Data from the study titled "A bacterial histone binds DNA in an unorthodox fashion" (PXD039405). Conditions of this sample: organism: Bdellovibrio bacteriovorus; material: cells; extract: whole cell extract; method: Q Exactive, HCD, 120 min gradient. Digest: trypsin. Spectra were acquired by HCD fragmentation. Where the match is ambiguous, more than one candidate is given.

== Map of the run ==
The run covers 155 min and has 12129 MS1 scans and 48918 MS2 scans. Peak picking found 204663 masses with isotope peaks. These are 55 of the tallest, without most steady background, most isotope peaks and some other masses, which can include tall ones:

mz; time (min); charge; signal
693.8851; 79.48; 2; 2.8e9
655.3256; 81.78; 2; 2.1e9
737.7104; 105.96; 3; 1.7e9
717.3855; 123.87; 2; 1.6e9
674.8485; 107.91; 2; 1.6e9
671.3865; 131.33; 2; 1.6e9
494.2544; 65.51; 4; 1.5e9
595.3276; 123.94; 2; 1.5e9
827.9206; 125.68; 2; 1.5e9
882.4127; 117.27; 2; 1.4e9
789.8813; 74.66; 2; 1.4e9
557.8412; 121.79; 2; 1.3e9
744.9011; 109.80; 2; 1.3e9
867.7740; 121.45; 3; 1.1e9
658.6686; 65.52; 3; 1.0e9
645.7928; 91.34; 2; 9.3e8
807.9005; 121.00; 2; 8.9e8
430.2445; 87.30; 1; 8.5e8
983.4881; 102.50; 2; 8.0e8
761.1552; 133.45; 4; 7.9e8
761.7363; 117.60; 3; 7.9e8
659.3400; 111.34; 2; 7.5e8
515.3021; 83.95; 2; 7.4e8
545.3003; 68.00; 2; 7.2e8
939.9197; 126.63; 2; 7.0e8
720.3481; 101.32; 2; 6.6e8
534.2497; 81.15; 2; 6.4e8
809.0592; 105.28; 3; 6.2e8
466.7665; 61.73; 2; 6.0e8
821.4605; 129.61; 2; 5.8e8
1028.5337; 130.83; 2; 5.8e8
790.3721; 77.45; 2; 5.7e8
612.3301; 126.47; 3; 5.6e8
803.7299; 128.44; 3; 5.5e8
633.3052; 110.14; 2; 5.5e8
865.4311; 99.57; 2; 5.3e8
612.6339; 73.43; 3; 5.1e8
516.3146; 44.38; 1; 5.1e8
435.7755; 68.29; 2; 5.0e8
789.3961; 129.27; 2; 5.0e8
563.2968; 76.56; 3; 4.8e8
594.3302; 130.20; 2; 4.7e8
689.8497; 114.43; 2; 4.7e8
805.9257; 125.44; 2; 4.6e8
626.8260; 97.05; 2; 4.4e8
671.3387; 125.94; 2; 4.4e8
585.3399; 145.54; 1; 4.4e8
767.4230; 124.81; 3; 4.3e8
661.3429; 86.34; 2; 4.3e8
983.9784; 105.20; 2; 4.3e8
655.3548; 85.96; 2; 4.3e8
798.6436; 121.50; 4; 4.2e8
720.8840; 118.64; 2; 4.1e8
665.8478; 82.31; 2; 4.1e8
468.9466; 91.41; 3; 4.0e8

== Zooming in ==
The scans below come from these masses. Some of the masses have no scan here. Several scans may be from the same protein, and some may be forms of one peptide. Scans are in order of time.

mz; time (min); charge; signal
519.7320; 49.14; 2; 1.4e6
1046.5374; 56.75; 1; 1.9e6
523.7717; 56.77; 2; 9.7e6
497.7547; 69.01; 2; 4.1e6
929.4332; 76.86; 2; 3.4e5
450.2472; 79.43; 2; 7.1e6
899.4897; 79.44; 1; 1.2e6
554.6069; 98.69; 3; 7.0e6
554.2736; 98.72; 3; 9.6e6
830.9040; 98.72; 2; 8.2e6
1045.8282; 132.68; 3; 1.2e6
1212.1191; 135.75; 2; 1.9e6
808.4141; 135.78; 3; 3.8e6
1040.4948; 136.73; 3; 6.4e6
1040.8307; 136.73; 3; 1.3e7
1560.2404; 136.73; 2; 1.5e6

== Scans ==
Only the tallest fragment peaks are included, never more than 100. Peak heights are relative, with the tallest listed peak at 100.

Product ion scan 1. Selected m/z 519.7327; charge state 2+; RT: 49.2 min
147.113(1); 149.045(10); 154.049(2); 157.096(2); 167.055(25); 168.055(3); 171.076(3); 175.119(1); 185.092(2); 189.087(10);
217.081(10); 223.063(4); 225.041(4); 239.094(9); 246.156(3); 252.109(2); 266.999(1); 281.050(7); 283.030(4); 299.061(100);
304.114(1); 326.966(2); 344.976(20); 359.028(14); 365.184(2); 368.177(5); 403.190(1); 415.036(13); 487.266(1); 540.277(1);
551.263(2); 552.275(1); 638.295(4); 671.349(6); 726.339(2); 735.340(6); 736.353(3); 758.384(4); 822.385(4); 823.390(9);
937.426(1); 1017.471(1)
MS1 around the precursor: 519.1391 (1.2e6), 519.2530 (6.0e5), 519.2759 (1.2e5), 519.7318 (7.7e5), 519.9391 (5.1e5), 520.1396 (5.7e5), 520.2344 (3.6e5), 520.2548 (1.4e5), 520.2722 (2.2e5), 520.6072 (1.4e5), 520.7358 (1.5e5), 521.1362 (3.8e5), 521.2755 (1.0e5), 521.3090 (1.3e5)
Top candidate: SESPSWM(+15.99)AK
Assignment confidence: 90%
Annotated peaks: 147.113 -> y1; 189.087 -> a2; 217.081 -> b2; 304.114 -> b3; 365.184 -> y3; 368.177 -> y6^2; 487.266 -> y4-64; 551.263 -> y4; 638.295 -> y5; 671.349 -> y6-64; 735.340 -> y6; 758.384 -> y7-64; 822.385 -> y7

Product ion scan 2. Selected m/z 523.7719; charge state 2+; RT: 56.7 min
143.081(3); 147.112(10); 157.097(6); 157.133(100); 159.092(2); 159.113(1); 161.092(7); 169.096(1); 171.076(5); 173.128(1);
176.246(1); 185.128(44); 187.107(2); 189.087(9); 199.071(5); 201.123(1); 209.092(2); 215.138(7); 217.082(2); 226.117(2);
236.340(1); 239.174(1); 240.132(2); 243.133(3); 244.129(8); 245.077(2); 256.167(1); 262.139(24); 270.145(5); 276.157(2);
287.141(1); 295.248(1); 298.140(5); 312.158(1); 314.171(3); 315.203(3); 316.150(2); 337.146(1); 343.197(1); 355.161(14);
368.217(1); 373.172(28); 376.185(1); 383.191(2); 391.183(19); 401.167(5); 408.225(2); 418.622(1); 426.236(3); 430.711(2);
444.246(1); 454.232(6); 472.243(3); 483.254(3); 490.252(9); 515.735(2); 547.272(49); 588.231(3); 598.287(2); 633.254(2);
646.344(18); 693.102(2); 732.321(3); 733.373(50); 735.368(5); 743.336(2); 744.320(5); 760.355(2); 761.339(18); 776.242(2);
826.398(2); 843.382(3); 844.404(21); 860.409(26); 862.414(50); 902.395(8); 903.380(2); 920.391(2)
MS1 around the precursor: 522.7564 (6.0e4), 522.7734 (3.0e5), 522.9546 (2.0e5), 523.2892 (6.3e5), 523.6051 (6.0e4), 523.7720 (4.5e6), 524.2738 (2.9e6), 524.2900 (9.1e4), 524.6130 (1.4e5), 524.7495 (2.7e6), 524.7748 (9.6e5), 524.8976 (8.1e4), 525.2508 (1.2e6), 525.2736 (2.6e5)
Top candidate: ALESVGVEDK
Assignment confidence: 99%
Annotated peaks: 147.112 -> y1; 157.097 -> int VG; 157.133 -> a2; 159.113 -> int SV-28; 169.096 -> int SV-18; 185.128 -> b2; 187.107 -> int SV; 189.087 -> int ES-28; 199.071 -> int ES-18; 215.138 -> int LE-28; 217.082 -> int ES; 243.133 -> int LE; 244.129 -> y2-18; 245.077 -> int ED; 256.167 -> int VGV; 262.139 -> y2; 298.140 -> int ESV-18; 314.171 -> b3; 316.150 -> int ESV; 343.197 -> int SVGV; 373.172 -> y3-18; 383.191 -> b4-18; 391.183 -> y3; 401.167 -> int GVED; 472.243 -> y4-18; 490.252 -> y4; 547.272 -> y5; 646.344 -> y6; 733.373 -> y7; 844.404 -> y8-18; 862.414 -> y8

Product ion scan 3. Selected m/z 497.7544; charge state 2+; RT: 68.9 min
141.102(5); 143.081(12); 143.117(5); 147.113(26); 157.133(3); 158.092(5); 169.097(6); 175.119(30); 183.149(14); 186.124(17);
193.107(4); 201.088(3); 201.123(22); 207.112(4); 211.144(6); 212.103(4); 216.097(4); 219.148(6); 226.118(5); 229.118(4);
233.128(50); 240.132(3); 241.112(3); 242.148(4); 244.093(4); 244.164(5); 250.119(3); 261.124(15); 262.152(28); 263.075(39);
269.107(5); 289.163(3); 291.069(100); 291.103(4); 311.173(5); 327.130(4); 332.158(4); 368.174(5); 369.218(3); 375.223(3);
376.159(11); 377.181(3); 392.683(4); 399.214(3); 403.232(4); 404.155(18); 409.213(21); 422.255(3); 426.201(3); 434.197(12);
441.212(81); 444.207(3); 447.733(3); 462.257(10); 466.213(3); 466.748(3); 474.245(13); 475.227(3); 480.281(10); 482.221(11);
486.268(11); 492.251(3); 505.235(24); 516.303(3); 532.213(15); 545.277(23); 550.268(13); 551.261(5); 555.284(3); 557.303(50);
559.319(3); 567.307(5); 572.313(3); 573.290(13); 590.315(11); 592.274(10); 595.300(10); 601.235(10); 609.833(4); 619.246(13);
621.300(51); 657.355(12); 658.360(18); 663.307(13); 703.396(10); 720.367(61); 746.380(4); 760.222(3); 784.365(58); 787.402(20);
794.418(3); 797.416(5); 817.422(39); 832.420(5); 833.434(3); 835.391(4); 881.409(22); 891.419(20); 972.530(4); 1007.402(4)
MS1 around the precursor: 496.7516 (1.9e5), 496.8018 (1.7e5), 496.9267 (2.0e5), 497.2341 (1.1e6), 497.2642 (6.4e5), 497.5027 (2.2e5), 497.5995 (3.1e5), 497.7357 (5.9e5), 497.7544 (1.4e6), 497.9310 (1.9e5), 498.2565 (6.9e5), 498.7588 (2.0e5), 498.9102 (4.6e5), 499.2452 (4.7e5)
Top candidate: IPYAM(+15.99)IDR
Assignment confidence: 99%
Annotated peaks: 158.092 -> y1-17; 175.119 -> y1; 183.149 -> a2; 211.144 -> b2; 332.158 -> int PYA; 392.683 -> y6^2; 403.232 -> y3; 409.213 -> y7-64^2; 441.212 -> y7^2; 486.268 -> y4-64; 550.268 -> y4; 557.303 -> y5-64; 592.274 -> b5; 621.300 -> y5; 720.367 -> y6-64; 784.365 -> y6; 817.422 -> y7-64; 881.409 -> y7

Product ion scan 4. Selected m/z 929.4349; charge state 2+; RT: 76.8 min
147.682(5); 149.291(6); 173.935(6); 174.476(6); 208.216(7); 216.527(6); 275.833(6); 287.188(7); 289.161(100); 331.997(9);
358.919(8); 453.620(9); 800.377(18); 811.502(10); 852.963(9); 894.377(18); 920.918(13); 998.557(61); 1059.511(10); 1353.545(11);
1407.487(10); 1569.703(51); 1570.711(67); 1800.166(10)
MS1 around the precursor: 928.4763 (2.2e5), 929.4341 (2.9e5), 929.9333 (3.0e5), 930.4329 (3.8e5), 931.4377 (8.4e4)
Top candidate: not identified

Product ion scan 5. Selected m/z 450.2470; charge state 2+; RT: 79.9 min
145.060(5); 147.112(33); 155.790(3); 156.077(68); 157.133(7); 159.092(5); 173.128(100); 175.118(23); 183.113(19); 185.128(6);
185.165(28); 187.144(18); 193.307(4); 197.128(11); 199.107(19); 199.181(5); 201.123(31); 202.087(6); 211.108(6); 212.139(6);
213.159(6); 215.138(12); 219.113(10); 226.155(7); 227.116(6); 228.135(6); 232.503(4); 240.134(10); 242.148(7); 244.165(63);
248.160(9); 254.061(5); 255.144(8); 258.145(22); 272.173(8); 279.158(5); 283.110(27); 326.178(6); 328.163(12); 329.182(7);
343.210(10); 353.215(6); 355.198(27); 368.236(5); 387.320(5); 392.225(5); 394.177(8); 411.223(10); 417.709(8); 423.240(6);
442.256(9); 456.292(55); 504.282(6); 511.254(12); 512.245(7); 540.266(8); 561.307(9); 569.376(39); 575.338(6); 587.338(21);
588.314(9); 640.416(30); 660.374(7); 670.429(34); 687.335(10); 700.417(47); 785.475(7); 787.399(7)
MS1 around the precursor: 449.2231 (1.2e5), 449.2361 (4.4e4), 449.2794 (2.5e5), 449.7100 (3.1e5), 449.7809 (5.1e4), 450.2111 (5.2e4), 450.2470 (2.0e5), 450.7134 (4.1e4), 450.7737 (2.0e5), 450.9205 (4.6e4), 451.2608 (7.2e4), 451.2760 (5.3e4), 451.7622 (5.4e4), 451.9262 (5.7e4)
Top candidate: LVFEYTK
Assignment confidence: 90%
Annotated peaks: 147.112 -> y1; 185.165 -> a2; 213.159 -> b2; 248.160 -> y2; 411.223 -> y3; 540.266 -> y4; 687.335 -> y5

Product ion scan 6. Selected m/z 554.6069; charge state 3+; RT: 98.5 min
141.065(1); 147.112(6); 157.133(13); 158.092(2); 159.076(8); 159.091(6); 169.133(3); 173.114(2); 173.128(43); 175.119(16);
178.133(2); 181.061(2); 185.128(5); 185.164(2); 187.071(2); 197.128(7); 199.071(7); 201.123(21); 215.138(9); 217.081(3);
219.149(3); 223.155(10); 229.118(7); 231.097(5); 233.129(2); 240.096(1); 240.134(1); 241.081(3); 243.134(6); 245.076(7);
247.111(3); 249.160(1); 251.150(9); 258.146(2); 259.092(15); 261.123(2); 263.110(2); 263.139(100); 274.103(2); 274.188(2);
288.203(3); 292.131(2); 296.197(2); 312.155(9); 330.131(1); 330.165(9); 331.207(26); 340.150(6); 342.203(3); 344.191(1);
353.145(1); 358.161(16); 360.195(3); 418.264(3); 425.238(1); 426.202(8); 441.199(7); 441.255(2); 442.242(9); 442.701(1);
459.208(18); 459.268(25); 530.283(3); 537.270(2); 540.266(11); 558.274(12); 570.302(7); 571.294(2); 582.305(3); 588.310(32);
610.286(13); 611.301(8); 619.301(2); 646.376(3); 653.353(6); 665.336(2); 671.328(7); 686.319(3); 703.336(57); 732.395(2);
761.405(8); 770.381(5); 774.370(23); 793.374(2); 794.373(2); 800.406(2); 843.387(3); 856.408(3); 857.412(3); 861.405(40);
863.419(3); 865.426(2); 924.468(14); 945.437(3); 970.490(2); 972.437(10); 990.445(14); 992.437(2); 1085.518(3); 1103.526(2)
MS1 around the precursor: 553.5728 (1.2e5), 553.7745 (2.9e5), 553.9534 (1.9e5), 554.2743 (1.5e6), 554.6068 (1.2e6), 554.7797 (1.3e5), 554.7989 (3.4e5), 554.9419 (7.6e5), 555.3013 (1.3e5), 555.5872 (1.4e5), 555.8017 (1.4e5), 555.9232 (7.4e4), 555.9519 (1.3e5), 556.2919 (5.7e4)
Top candidate: TVEEVLESADEQGVR selected as M+1
Assignment confidence: 99%
Annotated peaks: 141.065 -> int SA-18; 158.092 -> y1-17; 159.076 -> int SA; 173.128 -> a2; 175.119 -> y1; 187.071 -> int AD; 199.071 -> int ES-18; 201.123 -> b2; 215.138 -> int LE-28; 217.081 -> int ES; 229.118 -> int VE; 231.097 -> int EE-28; 241.081 -> int EE-18; 243.134 -> int LE; 245.076 -> int DE; 259.092 -> int EE; 274.103 -> int SAD; 274.188 -> y2; 312.155 -> b3-18; 330.165 -> b3; 331.207 -> y3; 340.150 -> int VEE-18; 342.203 -> int EVL; 358.161 -> int VEE; 441.199 -> b4-18; 441.255 -> y4-18; 442.242 -> y4-17; 459.208 -> b4; 459.268 -> y4; 530.283 -> a5; 540.266 -> b5-18; 558.274 -> b5; 570.302 -> y5-18; 588.310 -> y5; 653.353 -> b6-18; 686.319 -> y6-17; 703.336 -> y6; 774.370 -> y7; 800.406 -> b7; 843.387 -> y8-18; 861.405 -> y8; 972.437 -> y9-18; 990.445 -> y9; 1085.518 -> y10-18; 1103.526 -> y10

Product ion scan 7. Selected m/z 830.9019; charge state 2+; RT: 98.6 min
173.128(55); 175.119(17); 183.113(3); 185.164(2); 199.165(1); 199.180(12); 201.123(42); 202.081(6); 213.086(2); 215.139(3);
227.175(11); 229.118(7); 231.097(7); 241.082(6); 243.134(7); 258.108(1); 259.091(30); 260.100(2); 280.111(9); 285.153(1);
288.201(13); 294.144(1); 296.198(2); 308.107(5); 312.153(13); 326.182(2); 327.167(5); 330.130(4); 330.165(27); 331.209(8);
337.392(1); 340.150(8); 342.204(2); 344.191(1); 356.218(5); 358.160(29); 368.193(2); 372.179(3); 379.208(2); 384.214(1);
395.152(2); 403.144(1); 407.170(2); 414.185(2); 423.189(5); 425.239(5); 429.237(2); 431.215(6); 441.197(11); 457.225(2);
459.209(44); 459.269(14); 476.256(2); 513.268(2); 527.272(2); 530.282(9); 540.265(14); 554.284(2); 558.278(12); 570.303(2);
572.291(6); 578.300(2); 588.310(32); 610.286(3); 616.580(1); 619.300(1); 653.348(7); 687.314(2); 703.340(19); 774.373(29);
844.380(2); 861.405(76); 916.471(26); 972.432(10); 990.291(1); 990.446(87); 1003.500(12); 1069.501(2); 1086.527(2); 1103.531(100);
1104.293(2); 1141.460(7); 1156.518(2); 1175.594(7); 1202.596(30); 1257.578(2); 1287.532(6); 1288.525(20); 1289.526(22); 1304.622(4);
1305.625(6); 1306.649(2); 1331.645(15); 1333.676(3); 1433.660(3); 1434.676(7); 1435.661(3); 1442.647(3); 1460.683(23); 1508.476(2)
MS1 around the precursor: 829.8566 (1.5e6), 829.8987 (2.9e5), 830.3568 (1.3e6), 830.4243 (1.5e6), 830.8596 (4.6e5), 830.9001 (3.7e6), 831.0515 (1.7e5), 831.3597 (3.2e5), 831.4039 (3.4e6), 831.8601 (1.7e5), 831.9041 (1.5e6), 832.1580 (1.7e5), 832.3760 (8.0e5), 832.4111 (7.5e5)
Top candidate: TVEEVLESADEQGVR
Assignment confidence: 99%
Annotated peaks: 173.128 -> a2; 175.119 -> y1; 183.113 -> b2-18; 201.123 -> b2; 215.139 -> int LE-28; 229.118 -> int VE; 231.097 -> int EE-28; 241.082 -> int EE-18; 243.134 -> int LE; 258.108 -> int EQ; 259.091 -> int EE; 312.153 -> b3-18; 330.165 -> b3; 331.209 -> y3; 340.150 -> int VEE-18; 342.204 -> int EVL; 358.160 -> int VEE; 403.144 -> int ESAD; 429.237 -> int VLES; 431.215 -> a4; 441.197 -> b4-18; 459.209 -> b4; 459.269 -> y4; 530.282 -> a5; 540.265 -> b5-18; 558.278 -> b5; 570.303 -> y5-18; 588.310 -> y5; 653.348 -> b6-18; 703.340 -> y6; 774.373 -> y7; 844.380 -> y8-17; 861.405 -> y8; 972.432 -> y9-18; 990.446 -> y9; 1103.531 -> y10; 1202.596 -> y11; 1331.645 -> y12; 1460.683 -> y13
Looks chimeric with: IIEEATSPSLTDDLR/2 at m/z 830.43, with 227.175 -> b2; 288.201 -> y2; 356.218 -> b3; 619.300 -> y5; 916.471 -> y8; 1003.500 -> y9; 1175.594 -> y11

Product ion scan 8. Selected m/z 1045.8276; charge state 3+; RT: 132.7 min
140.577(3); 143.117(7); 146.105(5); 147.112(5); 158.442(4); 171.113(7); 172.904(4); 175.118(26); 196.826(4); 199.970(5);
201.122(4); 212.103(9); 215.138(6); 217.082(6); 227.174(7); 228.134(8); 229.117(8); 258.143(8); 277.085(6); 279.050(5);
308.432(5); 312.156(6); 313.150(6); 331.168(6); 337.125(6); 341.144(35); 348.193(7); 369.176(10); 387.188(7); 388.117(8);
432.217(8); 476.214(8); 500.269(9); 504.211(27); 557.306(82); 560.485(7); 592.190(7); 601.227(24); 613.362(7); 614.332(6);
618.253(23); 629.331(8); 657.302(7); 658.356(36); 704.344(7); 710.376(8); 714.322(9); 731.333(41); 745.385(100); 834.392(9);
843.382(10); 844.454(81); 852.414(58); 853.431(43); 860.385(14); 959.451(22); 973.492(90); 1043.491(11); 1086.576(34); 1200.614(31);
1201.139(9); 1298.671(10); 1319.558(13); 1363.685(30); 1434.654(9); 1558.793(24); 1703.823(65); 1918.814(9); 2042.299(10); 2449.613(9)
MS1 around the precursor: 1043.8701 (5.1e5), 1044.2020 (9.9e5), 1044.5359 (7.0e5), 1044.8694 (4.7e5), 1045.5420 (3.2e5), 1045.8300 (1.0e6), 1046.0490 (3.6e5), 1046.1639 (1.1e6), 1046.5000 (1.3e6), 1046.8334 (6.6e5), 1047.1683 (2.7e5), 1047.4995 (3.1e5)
Top candidate: GLSEILDADEEM(+15.99)IPGGEYNLEVSTPGLDR
Assignment confidence: 99%
Annotated peaks: 143.117 -> a2; 171.113 -> b2; 175.118 -> y1; 201.122 -> int LS; 212.103 -> int PGG; 217.082 -> int SE; 227.174 -> int IL; 228.134 -> int NL; 229.117 -> int LD; 258.143 -> b3; 277.085 -> int EM(+15.99); 341.144 -> int PGGE; 369.176 -> b4-18; 387.188 -> b4; 500.269 -> b5; 504.211 -> int PGGEY; 557.306 -> y5; 613.362 -> b6; 618.253 -> int PGGEYN; 658.356 -> y6; 710.376 -> b7-18; 745.385 -> y7; 844.454 -> y8; 852.414 -> y16^2; 973.492 -> y9; 1043.491 -> b10; 1086.576 -> y10; 1200.614 -> y11; 1319.558 -> b12; 1363.685 -> y12; 1703.823 -> y16

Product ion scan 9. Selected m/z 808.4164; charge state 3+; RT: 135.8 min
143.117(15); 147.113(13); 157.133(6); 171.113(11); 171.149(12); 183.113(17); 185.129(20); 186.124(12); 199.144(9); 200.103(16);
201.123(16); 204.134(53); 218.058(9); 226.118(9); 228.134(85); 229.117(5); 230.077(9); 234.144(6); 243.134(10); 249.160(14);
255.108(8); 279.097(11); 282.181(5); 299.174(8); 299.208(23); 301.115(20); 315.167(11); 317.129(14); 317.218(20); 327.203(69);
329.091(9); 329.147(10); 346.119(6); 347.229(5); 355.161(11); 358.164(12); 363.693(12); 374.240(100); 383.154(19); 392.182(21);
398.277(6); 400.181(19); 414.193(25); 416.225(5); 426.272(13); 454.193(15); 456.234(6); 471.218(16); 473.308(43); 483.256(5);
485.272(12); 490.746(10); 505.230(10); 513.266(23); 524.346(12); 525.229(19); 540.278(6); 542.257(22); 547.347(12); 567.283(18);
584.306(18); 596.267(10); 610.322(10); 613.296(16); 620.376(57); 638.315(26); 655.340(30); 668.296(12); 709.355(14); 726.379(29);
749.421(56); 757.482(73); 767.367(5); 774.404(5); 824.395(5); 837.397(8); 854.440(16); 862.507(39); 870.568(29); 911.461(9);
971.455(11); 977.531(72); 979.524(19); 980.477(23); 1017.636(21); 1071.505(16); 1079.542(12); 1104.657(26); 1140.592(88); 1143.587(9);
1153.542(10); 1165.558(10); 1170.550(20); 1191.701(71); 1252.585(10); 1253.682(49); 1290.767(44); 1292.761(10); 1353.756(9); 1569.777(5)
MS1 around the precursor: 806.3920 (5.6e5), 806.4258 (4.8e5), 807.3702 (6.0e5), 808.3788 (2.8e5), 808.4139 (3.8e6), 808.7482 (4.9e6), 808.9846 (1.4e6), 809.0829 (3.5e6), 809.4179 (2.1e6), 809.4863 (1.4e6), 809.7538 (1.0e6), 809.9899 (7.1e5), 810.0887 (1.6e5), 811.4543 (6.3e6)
Top candidate: IANDVAAAQGC(+57.02)VLYDIEFVGLGK
Assignment confidence: 99%
Annotated peaks: 143.117 -> int VA-28; 147.113 -> y1; 157.133 -> a2; 171.113 -> int VA; 185.129 -> b2; 186.124 -> y2-18; 200.103 -> int AQ; 201.123 -> int DI-28; 204.134 -> y2; 218.058 -> int GC(+57.02); 228.134 -> int GLG; 229.117 -> int DI; 230.077 -> int ND; 243.134 -> int IE; 279.097 -> int YD; 299.174 -> b3; 299.208 -> y3-18; 301.115 -> int AND; 317.129 -> int GC(+57.02)V; 317.218 -> y3; 327.203 -> int VGLG; 329.147 -> int NDV; 346.119 -> int QGC(+57.02); 358.164 -> int DIE; 374.240 -> y4; 392.182 -> int LYD; 400.181 -> int ANDV; 414.193 -> b4; 473.308 -> y5; 485.272 -> a5; 505.230 -> int DIEF; 513.266 -> b5; 567.283 -> b6-17; 584.306 -> b6; 620.376 -> y6; 638.315 -> b7-17; 655.340 -> b7; 709.355 -> b8-17; 726.379 -> b8; 749.421 -> y7; 854.440 -> b9; 862.507 -> y8; 911.461 -> b10; 977.531 -> y9; 1140.592 -> y10; 1153.542 -> b12-17; 1170.550 -> b12; 1253.682 -> y11; 1569.777 -> y14

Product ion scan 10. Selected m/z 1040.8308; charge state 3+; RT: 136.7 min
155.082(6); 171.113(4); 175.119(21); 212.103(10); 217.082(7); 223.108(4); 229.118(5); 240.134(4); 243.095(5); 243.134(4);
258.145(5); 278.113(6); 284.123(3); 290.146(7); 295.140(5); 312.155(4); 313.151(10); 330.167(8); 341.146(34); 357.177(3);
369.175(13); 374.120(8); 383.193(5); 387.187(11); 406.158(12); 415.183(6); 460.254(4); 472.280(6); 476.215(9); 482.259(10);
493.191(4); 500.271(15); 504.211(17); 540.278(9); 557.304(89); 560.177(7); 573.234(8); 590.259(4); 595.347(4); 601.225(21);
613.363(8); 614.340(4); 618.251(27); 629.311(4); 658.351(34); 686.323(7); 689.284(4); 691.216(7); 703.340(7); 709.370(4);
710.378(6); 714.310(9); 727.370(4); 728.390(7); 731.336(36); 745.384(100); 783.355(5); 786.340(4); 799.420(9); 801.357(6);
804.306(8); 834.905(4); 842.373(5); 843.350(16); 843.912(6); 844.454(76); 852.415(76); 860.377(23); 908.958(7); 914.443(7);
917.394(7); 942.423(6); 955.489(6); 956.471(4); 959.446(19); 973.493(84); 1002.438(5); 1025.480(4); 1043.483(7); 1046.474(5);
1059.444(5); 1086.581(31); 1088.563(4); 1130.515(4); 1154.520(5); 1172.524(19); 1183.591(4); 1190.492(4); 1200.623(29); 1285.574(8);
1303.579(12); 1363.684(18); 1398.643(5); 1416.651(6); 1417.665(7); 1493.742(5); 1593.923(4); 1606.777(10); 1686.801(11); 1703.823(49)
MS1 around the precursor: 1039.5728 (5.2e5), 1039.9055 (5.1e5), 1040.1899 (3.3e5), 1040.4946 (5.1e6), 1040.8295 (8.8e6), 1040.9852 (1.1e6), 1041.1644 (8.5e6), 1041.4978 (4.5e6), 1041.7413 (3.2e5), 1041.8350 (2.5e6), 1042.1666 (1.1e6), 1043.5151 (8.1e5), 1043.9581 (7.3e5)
Top candidate: GLSEILDADEEMIPGGEYNLEVSTPGLDR selected as M+1
Assignment confidence: 99%
Annotated peaks: 155.082 -> int PG; 171.113 -> b2; 175.119 -> y1; 212.103 -> int PGG; 217.082 -> int SE; 229.118 -> int LD; 240.134 -> b3-18; 243.134 -> int EI; 258.145 -> b3; 278.113 -> int YN; 290.146 -> y2; 312.155 -> int LSE-18; 330.167 -> int LSE; 341.146 -> int PGGE; 357.177 -> int NLE; 369.175 -> b4-18; 374.120 -> int DEE; 383.193 -> int PGLD; 387.187 -> b4; 415.183 -> int LDAD; 460.254 -> y4; 472.280 -> a5; 482.259 -> b5-18; 500.271 -> b5; 504.211 -> int PGGEY; 540.278 -> y5-17; 557.304 -> y5; 595.347 -> b6-18; 618.251 -> int PGGEYN; 658.351 -> y6; 710.378 -> b7-18; 727.370 -> y7-18; 728.390 -> b7; 745.384 -> y7; 799.420 -> b8; 844.454 -> y8; 852.415 -> y16^2; 908.958 -> y17^2; 914.443 -> b9; 955.489 -> y9-18; 956.471 -> y9-17; 973.493 -> y9; 1025.480 -> b10-18; 1043.483 -> b10; 1086.581 -> y10; 1154.520 -> b11-18; 1172.524 -> b11; 1183.591 -> y11-17; 1200.623 -> y11; 1285.574 -> b12-18; 1303.579 -> b12; 1363.684 -> y12; 1398.643 -> b13-18; 1416.651 -> b13; 1417.665 -> b13 13C; 1606.777 -> y15; 1686.801 -> y16-17; 1703.823 -> y16

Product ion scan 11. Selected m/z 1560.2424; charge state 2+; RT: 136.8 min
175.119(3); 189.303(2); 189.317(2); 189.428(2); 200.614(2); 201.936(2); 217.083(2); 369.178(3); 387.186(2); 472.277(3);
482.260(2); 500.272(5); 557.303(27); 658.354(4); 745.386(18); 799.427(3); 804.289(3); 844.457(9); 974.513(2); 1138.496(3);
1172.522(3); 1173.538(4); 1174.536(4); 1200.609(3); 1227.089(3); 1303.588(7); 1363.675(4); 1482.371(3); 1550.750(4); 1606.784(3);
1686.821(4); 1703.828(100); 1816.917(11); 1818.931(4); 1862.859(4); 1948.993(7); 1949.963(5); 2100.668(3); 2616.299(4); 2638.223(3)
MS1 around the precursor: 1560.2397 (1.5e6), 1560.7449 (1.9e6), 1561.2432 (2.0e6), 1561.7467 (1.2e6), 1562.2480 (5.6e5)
Against scan 8, the neutral mass is about 15.99 Da lighter. Shared peaks include that scan's y1, y5, y6, y7, y8, y11, y12 and y16. Shifted by that mass: scan 8's b12 to 1303.588.
Top candidate: GLSEILDADEEMIPGGEYNLEVSTPGLDR
Assignment confidence: 99%
Annotated peaks: 175.119 -> y1; 217.083 -> int SE; 369.178 -> b4-18; 387.186 -> b4; 472.277 -> a5; 482.260 -> b5-18; 500.272 -> b5; 557.303 -> y5; 658.354 -> y6; 745.386 -> y7; 799.427 -> b8; 844.457 -> y8; 1172.522 -> b11; 1200.609 -> y11; 1303.588 -> b12; 1363.675 -> y12; 1606.784 -> y15; 1686.821 -> y16-17; 1703.828 -> y16; 1816.917 -> y17

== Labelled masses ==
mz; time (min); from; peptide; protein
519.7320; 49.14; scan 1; SESPSWM(+15.99)AK; rimP
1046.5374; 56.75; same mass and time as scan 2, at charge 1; ALESVGVEDK; rimP
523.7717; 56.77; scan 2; ALESVGVEDK; rimP
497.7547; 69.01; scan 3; IPYAM(+15.99)IDR; rimP
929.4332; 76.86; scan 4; no label; -
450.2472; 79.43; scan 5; LVFEYTK; rimP
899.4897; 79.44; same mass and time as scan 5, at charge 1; LVFEYTK; rimP
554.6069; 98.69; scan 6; TVEEVLESADEQGVR selected as M+1; rimP
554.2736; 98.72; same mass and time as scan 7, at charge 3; TVEEVLESADEQGVR; rimP
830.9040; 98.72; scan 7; TVEEVLESADEQGVR; rimP
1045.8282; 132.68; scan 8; GLSEILDADEEM(+15.99)IPGGEYNLEVSTPGLDR; rimP
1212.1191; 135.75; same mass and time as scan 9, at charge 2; IANDVAAAQGC(+57.02)VLYDIEFVGLGK; rimP
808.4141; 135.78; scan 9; IANDVAAAQGC(+57.02)VLYDIEFVGLGK; rimP
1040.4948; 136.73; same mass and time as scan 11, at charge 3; GLSEILDADEEMIPGGEYNLEVSTPGLDR; rimP
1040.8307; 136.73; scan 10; GLSEILDADEEMIPGGEYNLEVSTPGLDR selected as M+1; rimP
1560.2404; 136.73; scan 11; GLSEILDADEEMIPGGEYNLEVSTPGLDR; rimP

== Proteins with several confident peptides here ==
- Scans 1, 2, 3, 5, 6, 7, 8, 9, 10 and 11: 7 peptides of Ribosome maturation factor RimP (rimP, Q6MMS8). These scans cover residues 2-10, 14-36, 63-91, 114-123, 130-144, 154-161 and 164-170 of its 174 residues.